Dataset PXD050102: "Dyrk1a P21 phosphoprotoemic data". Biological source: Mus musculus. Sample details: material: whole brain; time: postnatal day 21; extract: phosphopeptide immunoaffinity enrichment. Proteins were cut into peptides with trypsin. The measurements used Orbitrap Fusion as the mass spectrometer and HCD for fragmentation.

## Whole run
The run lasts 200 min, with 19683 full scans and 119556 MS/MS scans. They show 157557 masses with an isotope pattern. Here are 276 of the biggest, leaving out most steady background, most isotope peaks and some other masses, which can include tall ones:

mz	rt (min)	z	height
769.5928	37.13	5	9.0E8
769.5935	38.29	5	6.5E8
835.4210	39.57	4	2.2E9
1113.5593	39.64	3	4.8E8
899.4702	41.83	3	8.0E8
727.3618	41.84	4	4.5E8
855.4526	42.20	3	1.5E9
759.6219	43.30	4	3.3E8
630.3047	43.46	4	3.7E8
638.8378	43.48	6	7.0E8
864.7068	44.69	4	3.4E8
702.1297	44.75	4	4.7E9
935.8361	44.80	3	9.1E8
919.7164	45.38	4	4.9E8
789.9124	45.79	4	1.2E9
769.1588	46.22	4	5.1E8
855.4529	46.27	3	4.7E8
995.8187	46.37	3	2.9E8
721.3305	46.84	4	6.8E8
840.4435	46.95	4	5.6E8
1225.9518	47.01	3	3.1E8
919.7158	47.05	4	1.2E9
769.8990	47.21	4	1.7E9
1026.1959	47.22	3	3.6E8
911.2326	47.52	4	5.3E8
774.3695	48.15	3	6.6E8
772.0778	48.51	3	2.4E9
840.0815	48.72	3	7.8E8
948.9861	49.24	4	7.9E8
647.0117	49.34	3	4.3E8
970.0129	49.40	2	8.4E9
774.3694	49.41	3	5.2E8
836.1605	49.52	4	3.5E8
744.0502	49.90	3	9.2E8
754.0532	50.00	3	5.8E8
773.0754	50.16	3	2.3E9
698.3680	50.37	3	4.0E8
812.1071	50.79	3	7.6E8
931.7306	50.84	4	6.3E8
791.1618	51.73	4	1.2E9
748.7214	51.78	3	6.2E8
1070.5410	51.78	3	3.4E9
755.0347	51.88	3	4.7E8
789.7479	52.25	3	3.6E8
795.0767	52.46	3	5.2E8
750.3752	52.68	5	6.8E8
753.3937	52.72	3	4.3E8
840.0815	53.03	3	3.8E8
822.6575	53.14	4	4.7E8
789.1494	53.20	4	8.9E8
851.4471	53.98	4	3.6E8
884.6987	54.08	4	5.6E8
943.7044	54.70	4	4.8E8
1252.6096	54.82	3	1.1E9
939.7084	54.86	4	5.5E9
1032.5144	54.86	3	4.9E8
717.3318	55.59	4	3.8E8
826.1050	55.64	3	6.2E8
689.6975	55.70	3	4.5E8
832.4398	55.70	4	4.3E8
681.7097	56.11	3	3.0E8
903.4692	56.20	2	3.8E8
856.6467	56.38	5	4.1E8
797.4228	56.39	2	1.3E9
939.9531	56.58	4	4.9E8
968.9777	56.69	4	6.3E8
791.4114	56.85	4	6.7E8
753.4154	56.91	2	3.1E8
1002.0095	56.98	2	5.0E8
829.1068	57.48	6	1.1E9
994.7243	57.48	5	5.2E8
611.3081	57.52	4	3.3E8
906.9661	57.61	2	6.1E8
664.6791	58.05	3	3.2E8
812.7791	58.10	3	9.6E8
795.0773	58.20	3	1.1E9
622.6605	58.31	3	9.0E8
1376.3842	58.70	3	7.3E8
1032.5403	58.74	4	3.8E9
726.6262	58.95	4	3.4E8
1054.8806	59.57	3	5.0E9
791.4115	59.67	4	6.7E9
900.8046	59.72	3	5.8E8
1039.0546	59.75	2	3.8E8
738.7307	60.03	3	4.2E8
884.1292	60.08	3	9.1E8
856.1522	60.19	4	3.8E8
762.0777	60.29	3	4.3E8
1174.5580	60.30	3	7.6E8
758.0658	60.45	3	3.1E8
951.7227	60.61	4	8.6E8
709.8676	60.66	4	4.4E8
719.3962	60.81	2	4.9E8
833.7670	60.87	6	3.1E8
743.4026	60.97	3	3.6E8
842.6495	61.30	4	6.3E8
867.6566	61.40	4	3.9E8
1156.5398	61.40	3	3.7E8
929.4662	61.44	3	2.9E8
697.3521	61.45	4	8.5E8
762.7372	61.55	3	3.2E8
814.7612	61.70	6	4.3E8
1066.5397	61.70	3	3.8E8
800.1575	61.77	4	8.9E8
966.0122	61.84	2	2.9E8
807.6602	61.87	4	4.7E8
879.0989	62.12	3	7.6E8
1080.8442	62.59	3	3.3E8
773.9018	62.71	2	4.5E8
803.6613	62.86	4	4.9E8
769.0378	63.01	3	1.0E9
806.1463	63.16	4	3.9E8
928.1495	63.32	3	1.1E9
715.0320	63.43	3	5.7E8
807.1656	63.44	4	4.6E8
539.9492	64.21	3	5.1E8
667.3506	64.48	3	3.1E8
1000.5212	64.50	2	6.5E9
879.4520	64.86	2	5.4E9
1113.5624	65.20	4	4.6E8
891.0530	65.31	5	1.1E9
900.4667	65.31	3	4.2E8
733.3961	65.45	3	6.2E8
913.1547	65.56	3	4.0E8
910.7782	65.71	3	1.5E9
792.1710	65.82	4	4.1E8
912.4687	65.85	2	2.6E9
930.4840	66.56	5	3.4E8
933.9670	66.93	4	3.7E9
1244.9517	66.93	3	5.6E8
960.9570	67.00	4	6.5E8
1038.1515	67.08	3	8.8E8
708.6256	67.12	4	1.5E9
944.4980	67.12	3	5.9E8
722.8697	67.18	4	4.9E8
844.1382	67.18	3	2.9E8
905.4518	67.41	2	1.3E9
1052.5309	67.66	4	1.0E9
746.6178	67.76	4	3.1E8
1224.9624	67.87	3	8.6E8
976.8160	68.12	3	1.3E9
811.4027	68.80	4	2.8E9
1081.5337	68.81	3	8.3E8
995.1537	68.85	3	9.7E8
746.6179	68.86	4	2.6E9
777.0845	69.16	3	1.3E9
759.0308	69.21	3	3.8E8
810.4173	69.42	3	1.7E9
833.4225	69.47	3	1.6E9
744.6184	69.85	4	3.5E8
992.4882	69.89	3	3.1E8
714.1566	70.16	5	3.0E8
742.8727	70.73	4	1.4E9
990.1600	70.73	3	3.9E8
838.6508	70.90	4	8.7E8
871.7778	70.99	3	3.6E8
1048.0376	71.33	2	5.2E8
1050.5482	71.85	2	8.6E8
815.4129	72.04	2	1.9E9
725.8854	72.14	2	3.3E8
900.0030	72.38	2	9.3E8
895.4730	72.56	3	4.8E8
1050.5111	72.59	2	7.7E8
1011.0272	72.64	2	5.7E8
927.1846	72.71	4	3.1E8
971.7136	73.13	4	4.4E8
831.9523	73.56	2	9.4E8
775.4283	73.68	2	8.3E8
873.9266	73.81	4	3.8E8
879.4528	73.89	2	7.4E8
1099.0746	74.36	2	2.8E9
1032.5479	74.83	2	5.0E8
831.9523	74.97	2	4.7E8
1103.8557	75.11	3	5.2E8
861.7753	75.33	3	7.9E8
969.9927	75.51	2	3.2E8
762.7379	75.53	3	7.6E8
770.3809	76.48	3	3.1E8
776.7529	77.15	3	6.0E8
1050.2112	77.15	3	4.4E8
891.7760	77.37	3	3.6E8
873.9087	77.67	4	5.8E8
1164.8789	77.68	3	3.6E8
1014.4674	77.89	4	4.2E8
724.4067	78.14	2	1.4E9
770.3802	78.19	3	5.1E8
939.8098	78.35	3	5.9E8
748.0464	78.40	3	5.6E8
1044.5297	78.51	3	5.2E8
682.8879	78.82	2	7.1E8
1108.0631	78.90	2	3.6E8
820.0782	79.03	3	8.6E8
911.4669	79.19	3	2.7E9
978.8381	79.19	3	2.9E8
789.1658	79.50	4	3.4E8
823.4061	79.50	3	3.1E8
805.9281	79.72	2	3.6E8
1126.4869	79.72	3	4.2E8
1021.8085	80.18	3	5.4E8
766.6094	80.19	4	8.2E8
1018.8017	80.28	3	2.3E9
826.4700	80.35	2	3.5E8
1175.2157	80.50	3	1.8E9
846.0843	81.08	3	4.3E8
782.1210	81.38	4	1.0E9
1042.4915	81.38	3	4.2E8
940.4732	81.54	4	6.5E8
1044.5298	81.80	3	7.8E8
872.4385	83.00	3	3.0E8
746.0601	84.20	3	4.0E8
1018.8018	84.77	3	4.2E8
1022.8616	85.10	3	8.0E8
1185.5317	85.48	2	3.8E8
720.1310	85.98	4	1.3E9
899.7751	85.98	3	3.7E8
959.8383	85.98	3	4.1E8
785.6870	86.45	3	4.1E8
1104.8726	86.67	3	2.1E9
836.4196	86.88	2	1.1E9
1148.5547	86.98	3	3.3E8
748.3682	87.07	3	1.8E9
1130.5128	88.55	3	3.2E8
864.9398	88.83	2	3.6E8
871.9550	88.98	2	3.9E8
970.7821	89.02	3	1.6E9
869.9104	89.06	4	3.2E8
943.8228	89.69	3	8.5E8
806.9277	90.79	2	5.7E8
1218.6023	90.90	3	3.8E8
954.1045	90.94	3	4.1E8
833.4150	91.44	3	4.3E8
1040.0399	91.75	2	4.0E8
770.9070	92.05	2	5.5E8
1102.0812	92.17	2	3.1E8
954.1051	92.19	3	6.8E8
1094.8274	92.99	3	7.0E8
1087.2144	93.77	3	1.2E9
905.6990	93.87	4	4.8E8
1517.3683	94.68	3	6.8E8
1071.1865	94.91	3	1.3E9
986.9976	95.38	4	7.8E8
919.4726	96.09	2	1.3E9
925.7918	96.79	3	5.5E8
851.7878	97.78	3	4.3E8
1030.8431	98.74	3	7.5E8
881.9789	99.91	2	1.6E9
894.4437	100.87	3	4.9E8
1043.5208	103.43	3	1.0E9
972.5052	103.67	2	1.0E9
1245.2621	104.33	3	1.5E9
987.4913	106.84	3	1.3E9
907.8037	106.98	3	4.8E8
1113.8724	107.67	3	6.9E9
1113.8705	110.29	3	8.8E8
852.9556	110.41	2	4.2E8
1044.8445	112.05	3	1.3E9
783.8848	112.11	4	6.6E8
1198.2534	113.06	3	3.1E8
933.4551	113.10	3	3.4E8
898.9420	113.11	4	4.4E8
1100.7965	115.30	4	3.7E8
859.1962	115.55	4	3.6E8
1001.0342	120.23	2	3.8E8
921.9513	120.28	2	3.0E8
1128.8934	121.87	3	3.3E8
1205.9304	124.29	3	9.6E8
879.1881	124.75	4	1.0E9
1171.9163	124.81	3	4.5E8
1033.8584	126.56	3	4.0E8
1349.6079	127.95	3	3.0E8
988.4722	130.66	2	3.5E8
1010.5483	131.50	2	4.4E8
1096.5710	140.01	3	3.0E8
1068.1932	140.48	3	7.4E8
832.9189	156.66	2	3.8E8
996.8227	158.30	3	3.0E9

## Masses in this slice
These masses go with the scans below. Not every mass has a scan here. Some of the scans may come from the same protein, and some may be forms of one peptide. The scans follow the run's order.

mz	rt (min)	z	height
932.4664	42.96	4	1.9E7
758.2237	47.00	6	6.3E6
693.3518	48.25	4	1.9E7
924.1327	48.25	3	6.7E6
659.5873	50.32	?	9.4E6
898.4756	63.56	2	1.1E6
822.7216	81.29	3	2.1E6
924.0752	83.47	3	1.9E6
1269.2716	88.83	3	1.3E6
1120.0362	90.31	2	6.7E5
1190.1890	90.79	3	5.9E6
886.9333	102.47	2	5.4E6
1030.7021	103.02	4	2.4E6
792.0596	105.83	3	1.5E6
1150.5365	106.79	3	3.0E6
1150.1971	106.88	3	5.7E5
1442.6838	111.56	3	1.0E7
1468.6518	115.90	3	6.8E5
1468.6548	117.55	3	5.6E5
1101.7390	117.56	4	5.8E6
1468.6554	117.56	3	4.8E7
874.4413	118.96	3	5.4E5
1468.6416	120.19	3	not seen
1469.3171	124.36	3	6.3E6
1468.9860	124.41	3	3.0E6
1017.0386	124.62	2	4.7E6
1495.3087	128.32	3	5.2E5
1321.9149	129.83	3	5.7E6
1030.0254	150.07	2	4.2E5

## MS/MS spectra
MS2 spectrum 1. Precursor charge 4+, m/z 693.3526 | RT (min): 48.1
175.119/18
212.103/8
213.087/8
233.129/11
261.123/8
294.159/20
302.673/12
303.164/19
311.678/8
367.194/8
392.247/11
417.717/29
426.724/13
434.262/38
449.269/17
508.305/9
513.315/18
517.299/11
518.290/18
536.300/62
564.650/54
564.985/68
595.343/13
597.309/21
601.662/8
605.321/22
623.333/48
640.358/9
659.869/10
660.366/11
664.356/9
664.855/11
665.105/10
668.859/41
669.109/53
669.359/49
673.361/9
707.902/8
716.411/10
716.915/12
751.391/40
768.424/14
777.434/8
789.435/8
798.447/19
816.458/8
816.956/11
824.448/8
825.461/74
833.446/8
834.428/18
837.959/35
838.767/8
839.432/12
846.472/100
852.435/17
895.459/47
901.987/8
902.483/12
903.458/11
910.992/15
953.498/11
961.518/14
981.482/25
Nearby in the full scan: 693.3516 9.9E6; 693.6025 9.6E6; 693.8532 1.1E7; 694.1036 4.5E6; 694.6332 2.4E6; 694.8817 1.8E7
Ranked matches: {"[TMTpro]-SGSSQTEPYLERPS[Phospho]PTRPLQR": 0.98}
From: DENN domain-containing protein 4B (Dennd4b, Q3U1Y4)
Identified fragments:
* 175.119 = y1
* 233.129 = int(PY-CO)
* 261.123 = int(PY)
* 392.247 = b1
* 434.262 = y7++
* 449.269 = b2
* 508.305 = a3
* 513.315 = y4
* 517.299 = y9-H3PO4++
* 518.290 = b3-H2O
* 536.300 = b3
* 597.309 = y14+++
* 605.321 = b4-H2O
* 623.333 = b4
* 659.869 = y11-H3PO4++
* 660.366 = y11-H3PO4++ M+1
* 668.859 = prec-H3PO4++++
* 669.109 = prec-H3PO4++++ M+1
* 669.359 = prec-H3PO4++++ M+2
* 716.411 = y12-H3PO4++
* 716.915 = y12-H3PO4++ M+1
* 751.391 = b5
* 824.448 = a6
* 834.428 = b6-H2O
* 846.472 = y14-H3PO4++
* 852.435 = b6
* 895.459 = y14++
* 903.458 = b14-H3PO4++
* 910.992 = y15-H3PO4++
* 961.518 = y16-H3PO4++
* 981.482 = b7

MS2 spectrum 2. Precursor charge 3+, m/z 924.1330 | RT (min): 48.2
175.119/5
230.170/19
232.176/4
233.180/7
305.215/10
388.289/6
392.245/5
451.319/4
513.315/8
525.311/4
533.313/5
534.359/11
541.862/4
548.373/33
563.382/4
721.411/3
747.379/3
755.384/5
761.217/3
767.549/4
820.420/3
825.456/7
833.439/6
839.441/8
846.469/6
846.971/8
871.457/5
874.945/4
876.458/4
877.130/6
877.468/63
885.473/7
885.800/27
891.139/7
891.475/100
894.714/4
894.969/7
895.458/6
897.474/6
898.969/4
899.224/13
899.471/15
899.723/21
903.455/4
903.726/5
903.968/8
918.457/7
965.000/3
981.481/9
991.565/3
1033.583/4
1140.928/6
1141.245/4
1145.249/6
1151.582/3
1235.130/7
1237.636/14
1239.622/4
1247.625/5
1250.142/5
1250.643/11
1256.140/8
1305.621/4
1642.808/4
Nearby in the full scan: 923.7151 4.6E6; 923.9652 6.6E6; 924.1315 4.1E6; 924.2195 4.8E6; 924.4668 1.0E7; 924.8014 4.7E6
The same neutral mass as scan 1, at another charge and at about the same time. Shared peaks include that scan's b1, b7, y1, y4 and y14++.
Ranked matches: {"[TMTpro]-SGSSQTEPYLERPS[Phospho]PTRPLQR": 0.85, "[TMTpro]-SGSSQTEPYLERPSPT[Phospho]RPLQR": 0.05}
From: DENN domain-containing protein 4B (Dennd4b, Q3U1Y4)
Identified fragments under the best match:
* 175.119 = y1
* 305.215 = whole tag
* 392.245 = b1
* 513.315 = y4
* 820.420 = b12++
* 846.469 = y14-H3PO4++
* 846.971 = y14-H3PO4++ M+1
* 891.475 = prec-H3PO4+++
* 895.458 = y14++
* 903.455 = b14-H3PO4++
* 918.457 = prec-NH3+++
* 981.481 = b7
* 1033.583 = y9-H3PO4

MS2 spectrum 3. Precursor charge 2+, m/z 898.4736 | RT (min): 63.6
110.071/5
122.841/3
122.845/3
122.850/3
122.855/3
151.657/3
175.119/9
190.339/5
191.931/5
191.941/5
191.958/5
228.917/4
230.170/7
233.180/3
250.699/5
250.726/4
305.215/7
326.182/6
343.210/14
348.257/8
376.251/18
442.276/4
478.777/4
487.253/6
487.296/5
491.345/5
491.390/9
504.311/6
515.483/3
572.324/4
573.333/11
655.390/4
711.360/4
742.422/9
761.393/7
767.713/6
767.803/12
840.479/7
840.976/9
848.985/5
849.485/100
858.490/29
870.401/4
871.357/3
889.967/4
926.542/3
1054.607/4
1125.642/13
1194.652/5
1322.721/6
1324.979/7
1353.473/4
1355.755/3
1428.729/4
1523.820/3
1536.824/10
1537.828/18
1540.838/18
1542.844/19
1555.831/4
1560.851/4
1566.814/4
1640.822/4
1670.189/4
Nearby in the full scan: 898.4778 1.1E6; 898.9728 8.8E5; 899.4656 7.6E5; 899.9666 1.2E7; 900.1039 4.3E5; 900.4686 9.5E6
Ranked matches: {"[TMTpro]-AQS[Phospho]AQAISAAAVPAR": 0.99}
From: LON peptidase N-terminal domain and RING finger protein 1 (Lonrf1, D3YY23)
Identified fragments:
* 175.119 = y1
* 305.215 = whole tag
* 326.182 = y3-NH3
* 343.210 = y3
* 348.257 = a1
* 376.251 = b1
* 442.276 = y4
* 504.311 = b2
* 573.333 = b3-H3PO4
* 655.390 = y7
* 742.422 = y8
* 849.485 = prec-H3PO4++
* 870.401 = b5
* 889.967 = prec-NH3++
* 926.542 = y10
* 1054.607 = y11
* 1125.642 = y12
* 1194.652 = y13-H3PO4
* 1322.721 = y14-H3PO4
* 1355.755 = b12-H3PO4

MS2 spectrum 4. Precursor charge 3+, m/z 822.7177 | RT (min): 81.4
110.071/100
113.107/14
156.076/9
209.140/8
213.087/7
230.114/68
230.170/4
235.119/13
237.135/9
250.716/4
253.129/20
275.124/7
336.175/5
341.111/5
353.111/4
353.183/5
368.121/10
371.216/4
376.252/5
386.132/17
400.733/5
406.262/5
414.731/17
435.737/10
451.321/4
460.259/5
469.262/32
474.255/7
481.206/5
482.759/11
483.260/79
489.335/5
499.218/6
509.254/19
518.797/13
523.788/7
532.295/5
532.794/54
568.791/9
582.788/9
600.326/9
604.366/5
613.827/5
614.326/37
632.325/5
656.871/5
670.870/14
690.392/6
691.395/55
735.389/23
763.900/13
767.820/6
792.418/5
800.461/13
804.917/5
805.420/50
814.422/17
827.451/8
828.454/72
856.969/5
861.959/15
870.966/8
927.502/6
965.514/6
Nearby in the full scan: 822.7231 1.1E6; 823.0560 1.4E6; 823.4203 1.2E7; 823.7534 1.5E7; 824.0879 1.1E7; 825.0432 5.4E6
Ranked matches: {"[TMTpro]-TPTHEM[Oxidation]FVGFS[Phospho]PSPVAQPH": 0.40, "[TMTpro]-TPTHEM[Oxidation]FVGFSPS[Phospho]PVAQPH": 0.35}
From: Phosphatidylinositol-binding clathrin assembly protein (Picalm, Q7M6Y3), if the peptide is right
Identified fragments under the best match:
* 110.071 = immonium H
* 156.076 = y1
* 235.119 = y2-H2O
* 253.129 = y2
* 371.216 = b4++
* 406.262 = b1
* 435.737 = b5++
* 509.254 = b6++
* 582.788 = b7++
* 604.366 = b3
* 632.325 = b8++
* 735.389 = y7
* 814.422 = y8-H2O

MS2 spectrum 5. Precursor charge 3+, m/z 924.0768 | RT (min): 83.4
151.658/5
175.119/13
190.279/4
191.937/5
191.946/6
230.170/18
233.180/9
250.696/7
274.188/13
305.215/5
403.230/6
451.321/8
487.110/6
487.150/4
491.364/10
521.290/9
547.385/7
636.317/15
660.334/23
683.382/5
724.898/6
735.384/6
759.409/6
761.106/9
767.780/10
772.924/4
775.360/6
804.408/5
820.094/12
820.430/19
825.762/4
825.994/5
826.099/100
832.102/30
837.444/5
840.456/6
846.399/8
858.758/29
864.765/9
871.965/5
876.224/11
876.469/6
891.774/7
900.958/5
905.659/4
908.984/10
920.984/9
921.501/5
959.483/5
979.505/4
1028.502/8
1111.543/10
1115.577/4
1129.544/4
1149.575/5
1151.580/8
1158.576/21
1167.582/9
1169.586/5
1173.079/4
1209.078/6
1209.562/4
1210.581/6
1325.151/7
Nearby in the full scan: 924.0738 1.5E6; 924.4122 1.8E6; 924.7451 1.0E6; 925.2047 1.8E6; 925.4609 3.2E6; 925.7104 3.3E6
Ranked matches: {"[TMTpro]-TDDVS[Phospho]EK[TMTpro]T[Phospho]S[Phospho]LADQEEVR": 0.98}
From: Phospholipid-transporting ATPase IA (Atp8a1, P70704)
Identified fragments:
* 175.119 = y1
* 274.188 = y2
* 305.215 = whole tag
* 403.230 = y3
* 521.290 = b2
* 636.317 = b3
* 660.334 = y5
* 683.382 = b7-H3PO4++
* 735.384 = b4
* 775.360 = y6
* 804.408 = b5-H3PO4
* 846.399 = y7
* 959.483 = y8
* 1028.502 = y9-H3PO4

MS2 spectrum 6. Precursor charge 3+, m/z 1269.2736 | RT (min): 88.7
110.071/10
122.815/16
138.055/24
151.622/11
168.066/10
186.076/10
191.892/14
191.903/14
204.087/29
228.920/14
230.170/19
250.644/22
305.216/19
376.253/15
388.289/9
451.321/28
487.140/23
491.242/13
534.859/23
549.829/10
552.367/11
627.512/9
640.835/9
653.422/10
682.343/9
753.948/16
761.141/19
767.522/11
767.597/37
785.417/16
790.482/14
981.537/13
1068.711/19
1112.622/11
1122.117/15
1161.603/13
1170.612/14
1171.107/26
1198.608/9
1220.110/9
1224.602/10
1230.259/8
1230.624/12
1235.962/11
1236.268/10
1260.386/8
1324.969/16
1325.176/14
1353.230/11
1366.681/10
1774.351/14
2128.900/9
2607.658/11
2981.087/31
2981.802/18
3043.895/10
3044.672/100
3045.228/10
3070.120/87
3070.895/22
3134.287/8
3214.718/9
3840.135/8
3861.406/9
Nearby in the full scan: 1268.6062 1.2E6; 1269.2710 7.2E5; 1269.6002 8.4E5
Ranked matches: {"[TMTpro]-ALFK[TMTpro]PPEDSQDDESDS[Phospho]DAEEEQTTK[TMTpro] as its M+2 isotope": 0.35, "[TMTpro]-ALFK[TMTpro]PPEDSQDDES[Phospho]DSDAEEEQTTK[TMTpro] as its M+2 isotope": 0.30, "[TMTpro]-ALFK[TMTpro]PPEDS[Phospho]QDDESDSDAEEEQTTK[TMTpro] as its M+2 isotope": 0.20}
From: THO complex subunit 5 homolog (Thoc5, Q8BKT7)
Identified fragments under the best match:
* 305.216 = whole tag
* 376.253 = b1
* 451.321 = y1
* 534.859 = b4++
* 552.367 = y2
* 653.422 = y3
* 753.948 = b8++
* 1068.711 = b4
* 1235.962 = prec-H3PO4+++

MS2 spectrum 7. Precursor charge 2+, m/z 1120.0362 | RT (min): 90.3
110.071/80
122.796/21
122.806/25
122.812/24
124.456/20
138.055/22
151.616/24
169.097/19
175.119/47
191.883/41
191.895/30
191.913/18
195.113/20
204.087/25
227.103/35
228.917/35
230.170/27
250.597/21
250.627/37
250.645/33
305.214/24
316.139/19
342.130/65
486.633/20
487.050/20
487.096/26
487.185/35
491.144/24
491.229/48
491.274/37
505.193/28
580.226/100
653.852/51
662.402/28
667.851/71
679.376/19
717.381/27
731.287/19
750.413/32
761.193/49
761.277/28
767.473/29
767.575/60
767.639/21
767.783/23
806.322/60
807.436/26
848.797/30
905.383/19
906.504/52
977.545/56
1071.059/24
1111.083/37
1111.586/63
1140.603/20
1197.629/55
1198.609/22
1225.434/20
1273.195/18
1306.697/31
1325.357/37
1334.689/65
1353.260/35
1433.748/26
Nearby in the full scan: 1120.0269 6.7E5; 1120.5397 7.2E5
Ranked matches: {"[TMTpro]-C[Carbamidomethyl]TIAGVAYGHVPEPEDYG": 0.99}
From: Phospholipid-transporting ATPase IA (Atp8a1, P70704)
Identified fragments:
* 110.071 = immonium H
* 305.214 = whole tag
* 342.130 = int(PED)
* 505.193 = int(PEDY)
* 580.226 = y5
* 667.851 = b10++
* 679.376 = b3
* 717.381 = b11++
* 731.287 = int(PEPEDY)
* 750.413 = b4
* 806.322 = y7
* 807.436 = b5
* 905.383 = y8
* 906.504 = b6
* 977.545 = b7
* 1140.603 = b8
* 1197.629 = b9
* 1306.697 = a10
* 1334.689 = b10
* 1433.748 = b11

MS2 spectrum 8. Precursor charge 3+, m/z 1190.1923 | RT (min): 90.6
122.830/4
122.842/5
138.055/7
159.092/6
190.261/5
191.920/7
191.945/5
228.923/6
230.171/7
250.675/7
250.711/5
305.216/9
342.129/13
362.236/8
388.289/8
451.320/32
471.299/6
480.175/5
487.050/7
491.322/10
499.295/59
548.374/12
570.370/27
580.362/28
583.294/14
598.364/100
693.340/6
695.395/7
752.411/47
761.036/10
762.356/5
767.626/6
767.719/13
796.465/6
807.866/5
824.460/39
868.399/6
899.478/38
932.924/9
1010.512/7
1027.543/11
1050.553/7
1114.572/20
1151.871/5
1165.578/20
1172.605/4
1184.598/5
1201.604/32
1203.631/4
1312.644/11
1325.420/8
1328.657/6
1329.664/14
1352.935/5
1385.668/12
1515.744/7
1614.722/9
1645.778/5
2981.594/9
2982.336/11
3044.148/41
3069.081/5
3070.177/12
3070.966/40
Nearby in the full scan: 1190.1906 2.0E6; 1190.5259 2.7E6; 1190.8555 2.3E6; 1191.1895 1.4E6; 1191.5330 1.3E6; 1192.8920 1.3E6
Ranked matches: {"[TMTpro]-GHVPEPEDYGC[Carbamidomethyl]S[Phospho]PDEWQSSQFGDEK[TMTpro]": 0.99}
From: Phospholipid-transporting ATPase IA (Atp8a1, P70704)
Identified fragments:
* 159.092 = immonium W
* 305.216 = whole tag
* 342.129 = int(PED)
* 362.236 = b1
* 451.320 = y1
* 471.299 = a2
* 499.295 = b2
* 570.370 = a3
* 580.362 = y2
* 583.294 = b8++
* 598.364 = b3
* 693.340 = b10++
* 695.395 = y3
* 752.411 = y4
* 796.465 = a5
* 807.866 = b12-H3PO4++
* 824.460 = b5
* 899.478 = y5
* 1010.512 = y6-NH3
* 1027.543 = y6
* 1050.553 = b7
* 1114.572 = y7
* 1165.578 = b8
* 1201.604 = y8
* 1312.644 = y9-NH3
* 1328.657 = b9
* 1329.664 = y9
* 1385.668 = b10
* 1515.744 = y10
* 1614.722 = b12-H3PO4

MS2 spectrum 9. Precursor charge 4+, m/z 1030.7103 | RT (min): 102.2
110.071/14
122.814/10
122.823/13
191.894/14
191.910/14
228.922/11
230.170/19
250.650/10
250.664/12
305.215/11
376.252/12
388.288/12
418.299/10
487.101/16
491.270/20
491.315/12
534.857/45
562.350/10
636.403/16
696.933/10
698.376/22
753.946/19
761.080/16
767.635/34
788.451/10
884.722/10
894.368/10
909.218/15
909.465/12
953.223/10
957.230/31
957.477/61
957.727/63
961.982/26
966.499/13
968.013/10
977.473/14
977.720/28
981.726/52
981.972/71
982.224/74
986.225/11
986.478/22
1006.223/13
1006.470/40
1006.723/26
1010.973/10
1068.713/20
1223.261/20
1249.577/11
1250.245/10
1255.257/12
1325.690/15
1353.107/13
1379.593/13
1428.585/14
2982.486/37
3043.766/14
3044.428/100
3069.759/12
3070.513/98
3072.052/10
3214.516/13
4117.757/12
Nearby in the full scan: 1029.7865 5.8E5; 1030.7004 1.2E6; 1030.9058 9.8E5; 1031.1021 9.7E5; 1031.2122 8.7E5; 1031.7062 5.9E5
Ranked matches: {"[TMTpro]-ALFK[TMTpro]PPEDS[Phospho]QDDES[Phospho]DS[Phospho]DAEEEQTTK[TMTpro]R": 0.45}
From: THO complex subunit 5 homolog (Thoc5, Q8BKT7), if the peptide is right
Identified fragments:
* 305.215 = whole tag
* 376.252 = b1
* 534.857 = b4++
* 636.403 = b3
* 698.376 = y9++
* 753.946 = b8++
* 788.451 = b9-H3PO4++
* 1006.223 = prec-H3PO4++++
* 1006.470 = prec-H3PO4++++ M+1
* 1006.723 = prec-H3PO4++++ M+2
* 1068.713 = b4

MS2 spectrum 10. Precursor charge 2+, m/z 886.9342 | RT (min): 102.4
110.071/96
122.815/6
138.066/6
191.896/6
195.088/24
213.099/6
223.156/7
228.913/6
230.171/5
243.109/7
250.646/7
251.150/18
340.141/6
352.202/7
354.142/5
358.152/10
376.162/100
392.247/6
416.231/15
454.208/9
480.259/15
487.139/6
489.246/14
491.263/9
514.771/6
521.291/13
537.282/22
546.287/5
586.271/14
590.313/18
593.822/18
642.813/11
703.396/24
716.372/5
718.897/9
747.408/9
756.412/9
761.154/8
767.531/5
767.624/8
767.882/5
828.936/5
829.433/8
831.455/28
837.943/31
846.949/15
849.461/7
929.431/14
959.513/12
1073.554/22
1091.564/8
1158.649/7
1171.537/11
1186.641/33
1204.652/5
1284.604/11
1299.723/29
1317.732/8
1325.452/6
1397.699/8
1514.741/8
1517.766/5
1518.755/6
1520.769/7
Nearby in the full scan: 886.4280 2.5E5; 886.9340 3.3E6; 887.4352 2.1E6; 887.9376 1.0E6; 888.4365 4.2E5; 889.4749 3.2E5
Ranked matches: {"[TMTpro]-SES[Phospho]LQQNLLHGY": 0.99}
From: Phospholipid-transporting ATPase IA (Atp8a1, P70704)
Identified fragments:
* 110.071 = immonium H
* 195.088 = int(HG)
* 223.156 = int(LH-CO)
* 243.109 = int(QN)
* 251.150 = int(LH)
* 358.152 = y3-H2O
* 376.162 = y3
* 392.247 = b1
* 489.246 = y4
* 521.291 = b2
* 590.313 = b3-H3PO4
* 703.396 = b4-H3PO4
* 716.372 = y6
* 718.897 = b10-H3PO4++
* 747.408 = b11-H3PO4++
* 767.882 = b10++
* 831.455 = b5-H3PO4
* 837.943 = prec-H3PO4++
* 929.431 = b5
* 959.513 = b6-H3PO4
* 1073.554 = b7-H3PO4
* 1171.537 = b7
* 1186.641 = b8-H3PO4
* 1284.604 = b8
* 1299.723 = b9-H3PO4
* 1397.699 = b9

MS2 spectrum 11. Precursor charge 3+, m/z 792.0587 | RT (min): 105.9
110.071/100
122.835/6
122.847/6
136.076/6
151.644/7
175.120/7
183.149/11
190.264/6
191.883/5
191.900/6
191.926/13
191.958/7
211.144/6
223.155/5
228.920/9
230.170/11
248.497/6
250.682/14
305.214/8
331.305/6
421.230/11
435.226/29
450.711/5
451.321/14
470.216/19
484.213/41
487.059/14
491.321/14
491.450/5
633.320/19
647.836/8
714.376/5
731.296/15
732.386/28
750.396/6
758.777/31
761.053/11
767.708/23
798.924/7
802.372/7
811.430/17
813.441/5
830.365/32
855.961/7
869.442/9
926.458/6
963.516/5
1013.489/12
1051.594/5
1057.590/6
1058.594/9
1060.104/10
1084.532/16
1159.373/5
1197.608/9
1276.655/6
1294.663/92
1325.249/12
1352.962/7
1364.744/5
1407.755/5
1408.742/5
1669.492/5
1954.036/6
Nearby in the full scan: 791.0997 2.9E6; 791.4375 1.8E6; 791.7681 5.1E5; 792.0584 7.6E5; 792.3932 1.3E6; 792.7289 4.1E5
Ranked matches: {"[TMTpro]-S[Phospho]SGDVHLPIASDVSTFTTR": 0.65, "[TMTpro]-SS[Phospho]GDVHLPIASDVSTFTTR": 0.35}
From: Phosphatidylinositol-binding clathrin assembly protein (Picalm, Q7M6Y3)
Identified fragments under the best match:
* 110.071 = immonium H
* 175.120 = y1
* 183.149 = int(LP-CO)
* 211.144 = int(LP)
* 305.214 = whole tag
* 435.226 = b6-H3PO4++
* 484.213 = b6++
* 633.320 = b4-H3PO4
* 647.836 = y12++
* 731.296 = b4
* 732.386 = b5-H3PO4
* 802.372 = a5
* 811.430 = y7
* 813.441 = y15-H2O++
* 830.365 = b5
* 869.442 = b6-H3PO4
* 926.458 = y8
* 1013.489 = y9
* 1084.532 = y10
* 1197.608 = y11
* 1276.655 = y12-H2O
* 1294.663 = y12
* 1407.755 = y13

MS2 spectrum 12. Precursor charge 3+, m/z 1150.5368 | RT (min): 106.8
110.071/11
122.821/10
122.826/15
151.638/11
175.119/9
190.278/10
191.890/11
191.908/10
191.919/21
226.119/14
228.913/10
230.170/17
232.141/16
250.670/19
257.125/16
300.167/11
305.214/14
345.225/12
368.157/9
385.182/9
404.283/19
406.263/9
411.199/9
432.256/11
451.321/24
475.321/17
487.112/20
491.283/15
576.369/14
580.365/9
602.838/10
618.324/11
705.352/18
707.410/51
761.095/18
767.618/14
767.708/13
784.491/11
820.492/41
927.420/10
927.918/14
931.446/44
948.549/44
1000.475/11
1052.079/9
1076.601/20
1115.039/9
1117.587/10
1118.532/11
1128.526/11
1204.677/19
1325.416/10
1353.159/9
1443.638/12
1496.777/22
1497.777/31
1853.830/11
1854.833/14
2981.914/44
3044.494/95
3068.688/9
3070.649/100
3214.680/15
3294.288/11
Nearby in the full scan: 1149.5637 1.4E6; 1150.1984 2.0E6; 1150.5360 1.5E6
Ranked matches: {"[TMTpro]-VATMLQQQYEPQGQAEDQS[Phospho]PESGESLGR as its M+2 isotope": 0.98}
From: KICSTOR complex protein SZT2 (Szt2, A2A9C3)
Identified fragments:
* 175.119 = y1
* 232.141 = y2
* 257.125 = int(GQA)
* 305.214 = whole tag
* 345.225 = y3
* 385.182 = int(QQQ)
* 404.283 = b1
* 411.199 = int(PQGQ)
* 432.256 = y4
* 475.321 = b2
* 576.369 = b3
* 618.324 = y6
* 705.352 = y7
* 707.410 = b4
* 820.492 = b5
* 927.420 = y18-H3PO4++
* 927.918 = y18-H3PO4++ M+1
* 931.446 = y9
* 948.549 = b6
* 1000.475 = y10-H3PO4
* 1076.601 = b7
* 1128.526 = y11-H3PO4
* 1204.677 = b8
* 1443.638 = y14-H3PO4
* 1496.777 = b10
* 1497.777 = b10 M+1
* 1853.830 = y18-H3PO4
* 1854.833 = y18-H3PO4 M+1

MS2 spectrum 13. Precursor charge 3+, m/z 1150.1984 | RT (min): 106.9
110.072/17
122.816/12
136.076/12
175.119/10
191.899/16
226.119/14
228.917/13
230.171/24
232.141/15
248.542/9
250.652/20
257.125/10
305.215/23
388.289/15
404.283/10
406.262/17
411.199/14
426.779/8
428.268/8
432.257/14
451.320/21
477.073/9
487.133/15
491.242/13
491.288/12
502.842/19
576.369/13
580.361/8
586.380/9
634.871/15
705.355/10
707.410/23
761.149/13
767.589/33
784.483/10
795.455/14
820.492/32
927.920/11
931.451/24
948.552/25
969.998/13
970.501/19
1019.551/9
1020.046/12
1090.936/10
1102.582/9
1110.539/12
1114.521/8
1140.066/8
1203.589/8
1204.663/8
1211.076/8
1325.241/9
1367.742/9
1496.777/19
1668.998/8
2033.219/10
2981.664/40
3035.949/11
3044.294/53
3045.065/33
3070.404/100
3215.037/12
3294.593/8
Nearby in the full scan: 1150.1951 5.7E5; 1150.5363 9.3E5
Ranked matches: {"[TMTpro]-VATMLQQQYEPQGQAEDQS[Phospho]PESGESLGR as its M+1 isotope": 0.65, "[TMTpro]-VATMLQQQYEPQGQAEDQ[Deamidated]S[Phospho]PESGESLGR": 0.10, "[TMTpro]-VATMLQQQYEPQGQ[Deamidated]AEDQS[Phospho]PESGESLGR": 0.05, "[TMTpro]-VATMLQQQYEPQ[Deamidated]GQAEDQS[Phospho]PESGESLGR": 0.05}
From: KICSTOR complex protein SZT2 (Szt2, A2A9C3)
Identified fragments under the best match:
* 136.076 = immonium Y
* 175.119 = y1
* 232.141 = y2
* 257.125 = int(GQA)
* 305.215 = whole tag
* 404.283 = b1
* 411.199 = int(PQGQ)
* 432.257 = y4
* 576.369 = b3
* 705.355 = y7
* 707.410 = b4
* 820.492 = b5
* 931.451 = y9
* 948.552 = b6
* 1204.663 = b8
* 1367.742 = b9
* 1496.777 = b10
* 3044.294 = y27

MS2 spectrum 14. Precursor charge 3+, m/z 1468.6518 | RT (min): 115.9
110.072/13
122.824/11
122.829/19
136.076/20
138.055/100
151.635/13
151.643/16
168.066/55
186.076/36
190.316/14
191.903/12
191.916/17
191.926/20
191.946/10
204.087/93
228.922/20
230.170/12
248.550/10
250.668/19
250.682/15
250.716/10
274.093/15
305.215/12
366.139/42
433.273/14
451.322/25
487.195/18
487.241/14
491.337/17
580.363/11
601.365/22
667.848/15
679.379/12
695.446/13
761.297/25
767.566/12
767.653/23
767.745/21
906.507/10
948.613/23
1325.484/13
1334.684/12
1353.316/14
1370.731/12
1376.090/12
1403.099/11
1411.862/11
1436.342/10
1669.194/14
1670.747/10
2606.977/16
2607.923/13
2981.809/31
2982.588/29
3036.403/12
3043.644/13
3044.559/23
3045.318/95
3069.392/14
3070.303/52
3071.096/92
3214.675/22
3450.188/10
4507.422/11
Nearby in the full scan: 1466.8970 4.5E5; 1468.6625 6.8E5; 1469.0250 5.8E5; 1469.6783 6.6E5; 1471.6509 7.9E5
Ranked matches: {"[TMTpro]-C[Carbamidomethyl]TIAGVAYGHVPEPEDYGC[Carbamidomethyl]SPDEWQSS[Phospho]QFGDEK[TMTpro]": 0.15, "[TMTpro]-C[Carbamidomethyl]TIAGVAYGHVPEPEDYGC[Carbamidomethyl]SPDEWQS[Phospho]SQFGDEK[TMTpro]": 0.15, "[TMTpro]-C[Carbamidomethyl]TIAGVAYGHVPEPEDYGC[Carbamidomethyl]S[Phospho]PDEWQSSQFGDEK[TMTpro]": 0.15, "[TMTpro]-C[Carbamidomethyl]TIAGVAYGHVPEPEDY[Phospho]GC[Carbamidomethyl]SPDEWQSSQFGDEK[TMTpro]": 0.10}
From: Phospholipid-transporting ATPase IA (Atp8a1, P70704), if the peptide is right
Identified fragments under the best match:
* 110.072 = immonium H
* 136.076 = immonium Y
* 305.215 = whole tag
* 451.322 = y1
* 580.363 = y2
* 667.848 = b10++
* 679.379 = b3
* 906.507 = b6
* 1334.684 = b10

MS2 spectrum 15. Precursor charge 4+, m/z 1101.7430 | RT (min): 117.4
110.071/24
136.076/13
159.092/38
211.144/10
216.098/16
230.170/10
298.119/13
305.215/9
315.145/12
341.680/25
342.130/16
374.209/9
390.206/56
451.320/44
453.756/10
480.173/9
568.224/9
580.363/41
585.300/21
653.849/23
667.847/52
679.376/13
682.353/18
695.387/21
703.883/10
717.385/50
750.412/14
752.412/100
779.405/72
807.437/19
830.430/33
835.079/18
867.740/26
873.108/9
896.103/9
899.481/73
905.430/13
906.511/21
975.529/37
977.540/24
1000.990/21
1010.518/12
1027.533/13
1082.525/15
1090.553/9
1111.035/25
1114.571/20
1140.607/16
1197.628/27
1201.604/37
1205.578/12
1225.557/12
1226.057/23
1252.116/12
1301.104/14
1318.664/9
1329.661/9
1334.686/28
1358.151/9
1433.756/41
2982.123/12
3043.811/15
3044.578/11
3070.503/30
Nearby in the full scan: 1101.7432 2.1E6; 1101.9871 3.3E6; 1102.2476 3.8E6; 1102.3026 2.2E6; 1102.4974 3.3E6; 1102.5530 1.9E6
Relative to scan 8, this peptide measures about 835.39 Da heavier. Recurring here: scan 8's y2, y3, y4, y5, y6, y7, y8 and y9. Moved by the same mass, divided by the ion's charge: scan 8's b1 to 1197.628 (b9 here), b2 to 1334.686 (b10 here), b3 to 1433.756 (b11 here), b8++ to 1000.990 (b16++ here), b10++ to 1111.035 (b18++ here).
Ranked matches: {"[TMTpro]-C[Carbamidomethyl]TIAGVAYGHVPEPEDYGC[Carbamidomethyl]S[Phospho]PDEWQSSQFGDEK[TMTpro]": 0.99}
From: Phospholipid-transporting ATPase IA (Atp8a1, P70704)
Identified fragments:
* 110.071 = immonium H
* 136.076 = immonium Y
* 159.092 = immonium W
* 216.098 = int(QS)
* 305.215 = whole tag
* 315.145 = int(WQ)
* 342.130 = int(PED)
* 451.320 = y1
* 568.224 = int(PEPED)
* 580.363 = y2
* 667.847 = b10++
* 679.376 = b3
* 695.387 = y3
* 717.385 = b11++
* 750.412 = b4
* 752.412 = y4
* 807.437 = b5
* 830.430 = b13++
* 899.481 = y5
* 906.511 = b6
* 977.540 = b7
* 1000.990 = b16++
* 1010.518 = y6-NH3
* 1027.533 = y6
* 1082.525 = b17++
* 1111.035 = b18++
* 1114.571 = y7
* 1140.607 = b8
* 1197.628 = b9
* 1201.604 = y8
* 1225.557 = b20-H3PO4++
* 1226.057 = b20-H3PO4++ M+1
* 1329.661 = y9
* 1334.686 = b10
* 1433.756 = b11

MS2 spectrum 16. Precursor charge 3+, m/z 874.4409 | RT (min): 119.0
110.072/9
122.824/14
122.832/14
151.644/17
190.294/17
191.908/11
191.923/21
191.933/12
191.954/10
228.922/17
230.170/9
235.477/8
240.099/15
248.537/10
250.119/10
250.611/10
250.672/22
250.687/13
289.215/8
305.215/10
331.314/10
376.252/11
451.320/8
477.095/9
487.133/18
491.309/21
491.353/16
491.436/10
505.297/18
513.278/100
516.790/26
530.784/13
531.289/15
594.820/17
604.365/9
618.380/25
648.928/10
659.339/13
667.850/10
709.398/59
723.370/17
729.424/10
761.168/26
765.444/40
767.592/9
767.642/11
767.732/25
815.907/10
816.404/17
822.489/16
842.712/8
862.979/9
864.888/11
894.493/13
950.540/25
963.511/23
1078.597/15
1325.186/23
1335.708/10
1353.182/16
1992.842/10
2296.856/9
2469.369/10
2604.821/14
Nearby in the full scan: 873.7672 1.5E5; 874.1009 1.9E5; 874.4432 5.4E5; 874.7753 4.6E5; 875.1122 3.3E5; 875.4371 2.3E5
Ranked matches: {"[TMTpro]-AELFES[Phospho]PQEQQGALPVPGPSR": 0.99}
From: DENN domain-containing protein 4B (Dennd4b, Q3U1Y4)
Identified fragments:
* 305.215 = whole tag
* 376.252 = b1
* 505.297 = b2
* 513.278 = y5
* 531.289 = y11-NH3++
* 594.820 = y12-H2O++
* 618.380 = b3
* 659.339 = y13-H2O++
* 709.398 = y7
* 723.370 = y14-H2O++
* 765.444 = b4
* 822.489 = y8
* 894.493 = b5
* 950.540 = y10
* 963.511 = b6-H3PO4
* 1078.597 = y11
* 1335.708 = y13

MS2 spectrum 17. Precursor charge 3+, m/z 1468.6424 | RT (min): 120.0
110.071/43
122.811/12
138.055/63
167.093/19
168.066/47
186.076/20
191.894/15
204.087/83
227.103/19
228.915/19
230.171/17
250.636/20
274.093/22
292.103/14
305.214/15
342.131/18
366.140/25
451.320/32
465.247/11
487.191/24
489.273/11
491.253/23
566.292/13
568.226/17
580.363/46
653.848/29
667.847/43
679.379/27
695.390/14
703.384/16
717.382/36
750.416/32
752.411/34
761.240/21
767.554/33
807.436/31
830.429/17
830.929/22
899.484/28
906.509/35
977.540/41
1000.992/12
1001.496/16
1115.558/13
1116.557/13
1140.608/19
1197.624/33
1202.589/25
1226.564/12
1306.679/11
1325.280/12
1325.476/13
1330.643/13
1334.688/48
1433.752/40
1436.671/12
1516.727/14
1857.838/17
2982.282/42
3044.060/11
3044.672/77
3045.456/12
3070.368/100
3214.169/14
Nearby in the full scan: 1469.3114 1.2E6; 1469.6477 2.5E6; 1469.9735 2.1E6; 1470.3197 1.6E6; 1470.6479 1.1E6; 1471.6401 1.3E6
Ranked matches: {"[TMTpro]-C[Carbamidomethyl]TIAGVAYGHVPEPEDYGC[Carbamidomethyl]SPDEWQSS[Phospho]QFGDEK[TMTpro]": 0.40, "[TMTpro]-C[Carbamidomethyl]TIAGVAYGHVPEPEDYGC[Carbamidomethyl]SPDEWQS[Phospho]SQFGDEK[TMTpro]": 0.35, "[TMTpro]-C[Carbamidomethyl]TIAGVAYGHVPEPEDYGC[Carbamidomethyl]S[Phospho]PDEWQSSQFGDEK[TMTpro]": 0.15, "[TMTpro]-C[Carbamidomethyl]TIAGVAYGHVPEPEDY[Phospho]GC[Carbamidomethyl]SPDEWQSSQFGDEK[TMTpro]": 0.10}
From: Phospholipid-transporting ATPase IA (Atp8a1, P70704)
Identified fragments under the best match:
* 110.071 = immonium H
* 305.214 = whole tag
* 342.131 = int(PED)
* 451.320 = y1
* 465.247 = b1
* 566.292 = b2
* 568.226 = int(PEPED)
* 580.363 = y2
* 667.847 = b10++
* 679.379 = b3
* 695.390 = y3
* 717.382 = b11++
* 750.416 = b4
* 752.411 = y4
* 807.436 = b5
* 830.429 = b13++
* 830.929 = b13++ M+1
* 899.484 = y5
* 906.509 = b6
* 977.540 = b7
* 1000.992 = b16++
* 1001.496 = b16++ M+1
* 1140.608 = b8
* 1197.624 = b9
* 1334.688 = b10
* 1433.752 = b11

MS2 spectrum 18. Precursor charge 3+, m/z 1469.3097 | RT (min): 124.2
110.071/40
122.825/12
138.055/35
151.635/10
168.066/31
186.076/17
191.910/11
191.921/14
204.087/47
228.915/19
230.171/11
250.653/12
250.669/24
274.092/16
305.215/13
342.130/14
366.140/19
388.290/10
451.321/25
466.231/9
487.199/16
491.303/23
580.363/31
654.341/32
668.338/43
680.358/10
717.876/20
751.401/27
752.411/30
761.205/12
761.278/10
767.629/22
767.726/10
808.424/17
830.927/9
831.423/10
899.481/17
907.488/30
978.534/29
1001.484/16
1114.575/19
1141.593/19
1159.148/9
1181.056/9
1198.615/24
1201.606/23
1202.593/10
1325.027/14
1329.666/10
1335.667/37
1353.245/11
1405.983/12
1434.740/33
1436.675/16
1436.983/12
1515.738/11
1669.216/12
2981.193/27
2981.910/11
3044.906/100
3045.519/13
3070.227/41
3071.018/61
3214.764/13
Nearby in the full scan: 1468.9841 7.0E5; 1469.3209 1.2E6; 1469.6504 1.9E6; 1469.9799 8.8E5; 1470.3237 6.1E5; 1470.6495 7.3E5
Ranked matches: {"[TMTpro]-C[Carbamidomethyl]TIAGVAY[Phospho]GHVPEPEDYGC[Carbamidomethyl]SPDEWQSSQFGDEK[TMTpro] as its M+2 isotope": 0.55, "[TMTpro]-C[Carbamidomethyl]T[Phospho]IAGVAYGHVPEPEDYGC[Carbamidomethyl]SPDEWQSSQFGDEK[TMTpro] as its M+2 isotope": 0.15, "[TMTpro]-C[Carbamidomethyl]TIAGVAYGHVPEPEDYGC[Carbamidomethyl]S[Phospho]PDEWQSSQFGDEK[TMTpro] as its M+2 isotope": 0.10}
From: Phospholipid-transporting ATPase IA (Atp8a1, P70704)
Identified fragments under the best match:
* 110.071 = immonium H
* 305.215 = whole tag
* 451.321 = y1
* 580.363 = y2
* 752.411 = y4
* 899.481 = y5
* 1114.575 = y7
* 1201.606 = y8
* 1329.666 = y9
* 1515.738 = y10

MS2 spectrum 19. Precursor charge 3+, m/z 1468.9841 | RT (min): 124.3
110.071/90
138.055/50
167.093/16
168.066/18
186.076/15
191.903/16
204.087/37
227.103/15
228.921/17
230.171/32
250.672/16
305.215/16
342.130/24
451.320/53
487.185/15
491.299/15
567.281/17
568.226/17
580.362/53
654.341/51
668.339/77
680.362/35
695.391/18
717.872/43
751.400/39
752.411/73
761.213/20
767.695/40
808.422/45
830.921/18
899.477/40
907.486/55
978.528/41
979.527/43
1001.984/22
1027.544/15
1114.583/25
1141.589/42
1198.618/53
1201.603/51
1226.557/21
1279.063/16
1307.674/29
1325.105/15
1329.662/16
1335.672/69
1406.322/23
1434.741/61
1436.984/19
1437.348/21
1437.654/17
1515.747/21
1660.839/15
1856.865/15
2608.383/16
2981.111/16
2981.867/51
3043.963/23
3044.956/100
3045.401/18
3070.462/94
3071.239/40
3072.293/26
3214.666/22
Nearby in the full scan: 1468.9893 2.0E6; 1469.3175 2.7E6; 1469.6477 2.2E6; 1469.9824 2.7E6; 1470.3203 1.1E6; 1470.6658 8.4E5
Ranked matches: {"[TMTpro]-C[Carbamidomethyl]TIAGVAY[Phospho]GHVPEPEDYGC[Carbamidomethyl]SPDEWQSSQFGDEK[TMTpro] as its M+1 isotope": 0.45, "[TMTpro]-C[Carbamidomethyl]TIAGVAYGHVPEPEDYGC[Carbamidomethyl]S[Phospho]PDEWQSSQFGDEK[TMTpro] as its M+1 isotope": 0.20, "[TMTpro]-C[Carbamidomethyl]T[Phospho]IAGVAYGHVPEPEDYGC[Carbamidomethyl]SPDEWQSSQFGDEK[TMTpro] as its M+1 isotope": 0.20}
From: Phospholipid-transporting ATPase IA (Atp8a1, P70704)
Identified fragments under the best match:
* 110.071 = immonium H
* 305.215 = whole tag
* 342.130 = int(PED)
* 451.320 = y1
* 568.226 = int(PEPED)
* 580.362 = y2
* 695.391 = y3
* 752.411 = y4
* 899.477 = y5
* 1027.544 = y6
* 1201.603 = y8
* 1329.662 = y9
* 1515.747 = y10
* 1856.865 = y13

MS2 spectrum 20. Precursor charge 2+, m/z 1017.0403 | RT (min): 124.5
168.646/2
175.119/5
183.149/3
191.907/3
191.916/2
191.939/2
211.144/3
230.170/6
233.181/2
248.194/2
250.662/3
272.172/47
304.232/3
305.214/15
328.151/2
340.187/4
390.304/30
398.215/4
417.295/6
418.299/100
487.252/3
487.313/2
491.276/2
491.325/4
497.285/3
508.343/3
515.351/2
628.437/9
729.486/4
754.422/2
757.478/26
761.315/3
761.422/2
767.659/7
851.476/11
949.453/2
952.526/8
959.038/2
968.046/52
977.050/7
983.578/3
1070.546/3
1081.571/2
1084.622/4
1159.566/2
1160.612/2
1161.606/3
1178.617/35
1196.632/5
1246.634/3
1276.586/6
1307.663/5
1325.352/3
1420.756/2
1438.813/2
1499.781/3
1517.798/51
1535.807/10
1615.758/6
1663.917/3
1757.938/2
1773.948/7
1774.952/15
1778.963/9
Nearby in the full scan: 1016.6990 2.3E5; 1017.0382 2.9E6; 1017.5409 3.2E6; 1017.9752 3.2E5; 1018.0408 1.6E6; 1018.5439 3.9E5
Ranked matches: {"[TMTpro]-LPLEPETPGSLVGS[Phospho]PR": 0.99}
From: KICSTOR complex protein SZT2 (Szt2, A2A9C3)
Identified fragments:
* 175.119 = y1
* 183.149 = int(PL-CO)
* 211.144 = int(PL)
* 272.172 = y2
* 305.214 = whole tag
* 328.151 = int(PET)
* 340.187 = int(PLE)
* 390.304 = a1
* 398.215 = y4-H3PO4
* 418.299 = b1
* 497.285 = y5-H3PO4
* 515.351 = b2
* 628.437 = b3
* 729.486 = a4
* 754.422 = y8-H3PO4
* 757.478 = b4
* 851.476 = y9-H3PO4
* 949.453 = y9
* 952.526 = y10-H3PO4
* 968.046 = prec-H3PO4++
* 983.578 = b6
* 1081.571 = y11-H3PO4
* 1084.622 = b7
* 1178.617 = y12-H3PO4
* 1276.586 = y12
* 1307.663 = y13-H3PO4
* 1420.756 = y14-H3PO4
* 1438.813 = b11
* 1517.798 = y15-H3PO4
* 1663.917 = b14-H3PO4

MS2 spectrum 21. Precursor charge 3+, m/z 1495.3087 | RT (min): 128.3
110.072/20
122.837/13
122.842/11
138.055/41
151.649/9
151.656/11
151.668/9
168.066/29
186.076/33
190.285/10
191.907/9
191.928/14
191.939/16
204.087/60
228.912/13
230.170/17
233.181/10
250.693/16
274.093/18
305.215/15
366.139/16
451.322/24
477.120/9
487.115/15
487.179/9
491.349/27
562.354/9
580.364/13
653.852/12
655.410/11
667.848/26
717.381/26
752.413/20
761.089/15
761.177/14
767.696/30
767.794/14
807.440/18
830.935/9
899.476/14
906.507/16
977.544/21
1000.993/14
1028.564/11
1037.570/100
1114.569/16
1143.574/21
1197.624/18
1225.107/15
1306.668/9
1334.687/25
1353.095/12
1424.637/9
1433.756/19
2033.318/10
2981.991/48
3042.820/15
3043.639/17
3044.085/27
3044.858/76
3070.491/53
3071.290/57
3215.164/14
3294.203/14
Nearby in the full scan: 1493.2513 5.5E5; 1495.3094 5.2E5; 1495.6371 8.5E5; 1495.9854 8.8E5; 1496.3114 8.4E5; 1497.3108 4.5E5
Against scan 15, this peptide measures about 79.96 Da heavier. The peaks in common include scan 15's b11, b11++, b16++, y1, y2, y4, y5 and y7.
Ranked matches: {"[TMTpro]-C[Carbamidomethyl]TIAGVAYGHVPEPEDYGC[Carbamidomethyl]S[Phospho]PDEWQS[Phospho]SQFGDEK[TMTpro]": 0.65, "[TMTpro]-C[Carbamidomethyl]TIAGVAYGHVPEPEDY[Phospho]GC[Carbamidomethyl]SPDEWQS[Phospho]SQFGDEK[TMTpro]": 0.10, "[TMTpro]-C[Carbamidomethyl]TIAGVAYGHVPEPEDY[Phospho]GC[Carbamidomethyl]S[Phospho]PDEWQSSQFGDEK[TMTpro]": 0.10}
From: Phospholipid-transporting ATPase IA (Atp8a1, P70704)
Identified fragments under the best match:
* 110.072 = immonium H
* 305.215 = whole tag
* 451.322 = y1
* 562.354 = y2-H2O
* 580.364 = y2
* 667.848 = b10++
* 717.381 = b11++
* 752.413 = y4
* 807.440 = b5
* 899.476 = y5
* 906.507 = b6
* 977.544 = b7
* 1000.993 = b16++
* 1114.569 = y7
* 1197.624 = b9
* 1334.687 = b10
* 1433.756 = b11

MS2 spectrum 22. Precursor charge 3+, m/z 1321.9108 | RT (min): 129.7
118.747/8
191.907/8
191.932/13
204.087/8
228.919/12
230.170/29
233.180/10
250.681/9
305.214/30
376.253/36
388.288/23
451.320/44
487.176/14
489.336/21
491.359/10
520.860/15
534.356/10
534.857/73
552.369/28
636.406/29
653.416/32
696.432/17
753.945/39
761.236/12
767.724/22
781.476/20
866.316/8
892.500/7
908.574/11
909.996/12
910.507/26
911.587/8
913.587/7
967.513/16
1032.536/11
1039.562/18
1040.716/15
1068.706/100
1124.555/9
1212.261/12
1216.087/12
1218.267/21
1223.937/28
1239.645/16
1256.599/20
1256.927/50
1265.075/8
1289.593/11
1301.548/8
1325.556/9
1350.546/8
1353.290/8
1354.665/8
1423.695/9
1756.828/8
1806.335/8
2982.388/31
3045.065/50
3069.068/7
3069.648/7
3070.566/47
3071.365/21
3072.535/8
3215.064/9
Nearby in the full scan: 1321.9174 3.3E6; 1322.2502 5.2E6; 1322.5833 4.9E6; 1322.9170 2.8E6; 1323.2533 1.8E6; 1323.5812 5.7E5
Ranked matches: {"[TMTpro]-ALFK[TMTpro]PPEDS[Phospho]QDDES[Phospho]DS[Phospho]DAEEEQTTK[TMTpro]": 0.95}
From: THO complex subunit 5 homolog (Thoc5, Q8BKT7)
Identified fragments:
* 305.214 = whole tag
* 376.253 = b1
* 451.320 = y1
* 489.336 = b2
* 534.356 = y2-H2O
* 534.857 = b4++
* 552.369 = y2
* 636.406 = b3
* 653.416 = y3
* 696.432 = b7++
* 753.945 = b8++
* 781.476 = y4
* 892.500 = y5-H2O
* 909.996 = b11-H3PO4++
* 967.513 = b12-H3PO4++
* 1039.562 = y6
* 1040.716 = a4
* 1068.706 = b4
* 1239.645 = y8
* 1354.665 = y9
* 1423.695 = y10-H3PO4

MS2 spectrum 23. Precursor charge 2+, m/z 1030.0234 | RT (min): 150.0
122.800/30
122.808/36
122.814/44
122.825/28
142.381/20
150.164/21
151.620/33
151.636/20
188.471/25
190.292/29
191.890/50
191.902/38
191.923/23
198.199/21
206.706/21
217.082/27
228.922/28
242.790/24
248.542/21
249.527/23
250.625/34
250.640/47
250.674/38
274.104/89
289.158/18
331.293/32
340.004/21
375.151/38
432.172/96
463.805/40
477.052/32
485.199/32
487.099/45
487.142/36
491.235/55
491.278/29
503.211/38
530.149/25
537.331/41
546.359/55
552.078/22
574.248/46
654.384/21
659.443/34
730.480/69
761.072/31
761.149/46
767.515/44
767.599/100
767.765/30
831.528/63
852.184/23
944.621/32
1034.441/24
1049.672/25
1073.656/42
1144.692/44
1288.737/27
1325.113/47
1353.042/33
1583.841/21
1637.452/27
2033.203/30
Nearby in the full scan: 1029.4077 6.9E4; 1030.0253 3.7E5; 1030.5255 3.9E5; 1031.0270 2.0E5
Ranked matches: {"[TMTpro]-LQLATLEAGSVAAGTGS[Phospho]E": 0.98}
From: Transmembrane protein 238 (Tmem238, A9JSM3)
Identified fragments:
* 217.082 = y2-H3PO4
* 274.104 = y3-H3PO4
* 375.151 = y4-H3PO4
* 432.172 = y5-H3PO4
* 503.211 = y6-H3PO4
* 530.149 = y5
* 546.359 = b2
* 574.248 = y7-H3PO4
* 659.443 = b3
* 730.480 = b4
* 831.528 = b5
* 944.621 = b6
* 1073.656 = b7
* 1144.692 = b8
* 1288.737 = b10

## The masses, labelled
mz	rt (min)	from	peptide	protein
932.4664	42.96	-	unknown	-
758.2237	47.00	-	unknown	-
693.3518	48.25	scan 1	[TMTpro]-SGSSQTEPYLERPS[Phospho]PTRPLQR	Dennd4b
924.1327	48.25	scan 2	[TMTpro]-SGSSQTEPYLERPS[Phospho]PTRPLQR (site uncertain)	Dennd4b
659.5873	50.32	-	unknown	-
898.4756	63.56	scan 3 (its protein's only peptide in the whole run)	[TMTpro]-AQS[Phospho]AQAISAAAVPAR	Lonrf1 (rests on one peptide)
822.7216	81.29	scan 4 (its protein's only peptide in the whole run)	[TMTpro]-TPTHEM[Oxidation]FVGFS[Phospho]PSPVAQPH (only a guess)	Picalm, if the peptide is right (rests on one peptide)
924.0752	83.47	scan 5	[TMTpro]-TDDVS[Phospho]EK[TMTpro]T[Phospho]S[Phospho]LADQEEVR	Atp8a1
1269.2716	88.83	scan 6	[TMTpro]-ALFK[TMTpro]PPEDSQDDESDS[Phospho]DAEEEQTTK[TMTpro] as its M+2 isotope (site uncertain)	Thoc5
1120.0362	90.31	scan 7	[TMTpro]-C[Carbamidomethyl]TIAGVAYGHVPEPEDYG	Atp8a1
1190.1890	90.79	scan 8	[TMTpro]-GHVPEPEDYGC[Carbamidomethyl]S[Phospho]PDEWQSSQFGDEK[TMTpro]	Atp8a1
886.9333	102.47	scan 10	[TMTpro]-SES[Phospho]LQQNLLHGY	Atp8a1
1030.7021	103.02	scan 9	[TMTpro]-ALFK[TMTpro]PPEDS[Phospho]QDDES[Phospho]DS[Phospho]DAEEEQTTK[TMTpro]R (only a guess)	Thoc5, if the peptide is right
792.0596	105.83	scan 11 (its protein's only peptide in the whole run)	[TMTpro]-S[Phospho]SGDVHLPIASDVSTFTTR (site uncertain)	Picalm (rests on one peptide)
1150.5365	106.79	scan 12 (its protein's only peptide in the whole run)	[TMTpro]-VATMLQQQYEPQGQAEDQS[Phospho]PESGESLGR as its M+2 isotope	Szt2 (rests on one peptide)
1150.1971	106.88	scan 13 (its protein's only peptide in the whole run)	[TMTpro]-VATMLQQQYEPQGQAEDQS[Phospho]PESGESLGR as its M+1 isotope (uncertain)	Szt2 (rests on one peptide)
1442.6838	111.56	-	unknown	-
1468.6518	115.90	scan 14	[TMTpro]-C[Carbamidomethyl]TIAGVAYGHVPEPEDYGC[Carbamidomethyl]SPDEWQSS[Phospho]QFGDEK[TMTpro] (only a guess)	Atp8a1, if the peptide is right
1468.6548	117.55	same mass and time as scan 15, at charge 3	[TMTpro]-C[Carbamidomethyl]TIAGVAYGHVPEPEDYGC[Carbamidomethyl]S[Phospho]PDEWQSSQFGDEK[TMTpro]	Atp8a1
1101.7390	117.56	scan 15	[TMTpro]-C[Carbamidomethyl]TIAGVAYGHVPEPEDYGC[Carbamidomethyl]S[Phospho]PDEWQSSQFGDEK[TMTpro]	Atp8a1
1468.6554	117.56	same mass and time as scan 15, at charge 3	[TMTpro]-C[Carbamidomethyl]TIAGVAYGHVPEPEDYGC[Carbamidomethyl]S[Phospho]PDEWQSSQFGDEK[TMTpro]	Atp8a1
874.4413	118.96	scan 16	[TMTpro]-AELFES[Phospho]PQEQQGALPVPGPSR	Dennd4b
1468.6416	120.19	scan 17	[TMTpro]-C[Carbamidomethyl]TIAGVAYGHVPEPEDYGC[Carbamidomethyl]SPDEWQSS[Phospho]QFGDEK[TMTpro] (site uncertain)	Atp8a1
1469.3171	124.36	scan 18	[TMTpro]-C[Carbamidomethyl]TIAGVAY[Phospho]GHVPEPEDYGC[Carbamidomethyl]SPDEWQSSQFGDEK[TMTpro] as its M+2 isotope (site uncertain)	Atp8a1
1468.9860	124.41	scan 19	[TMTpro]-C[Carbamidomethyl]TIAGVAY[Phospho]GHVPEPEDYGC[Carbamidomethyl]SPDEWQSSQFGDEK[TMTpro] as its M+1 isotope (site uncertain)	Atp8a1
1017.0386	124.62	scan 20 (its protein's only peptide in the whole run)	[TMTpro]-LPLEPETPGSLVGS[Phospho]PR	Szt2 (rests on one peptide)
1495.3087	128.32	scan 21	[TMTpro]-C[Carbamidomethyl]TIAGVAYGHVPEPEDYGC[Carbamidomethyl]S[Phospho]PDEWQS[Phospho]SQFGDEK[TMTpro] (site uncertain)	Atp8a1
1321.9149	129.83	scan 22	[TMTpro]-ALFK[TMTpro]PPEDS[Phospho]QDDES[Phospho]DS[Phospho]DAEEEQTTK[TMTpro]	Thoc5
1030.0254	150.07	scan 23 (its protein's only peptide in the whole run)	[TMTpro]-LQLATLEAGSVAAGTGS[Phospho]E	Tmem238 (rests on one peptide)

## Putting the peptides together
- Scans 1, 2 and 16: 2 peptides of DENN domain-containing protein 4B (Dennd4b, Q3U1Y4). These scans cover residues 711-731 and 917-937 of its 1499 residues.
- Scans 5, 7, 8, 10, 15, 17, 18, 19 and 21: 5 peptides of Phospholipid-transporting ATPase IA (Atp8a1, P70704). These scans cover residues 21-37, 424-456 and 1124-1135 of its 1164 residues. Scan 14 may belong here too.
- Scans 12, 13 and 20: 2 peptides of KICSTOR complex protein SZT2 (Szt2, A2A9C3). These scans cover residues 197-224 and 3217-3232 of its 3431 residues.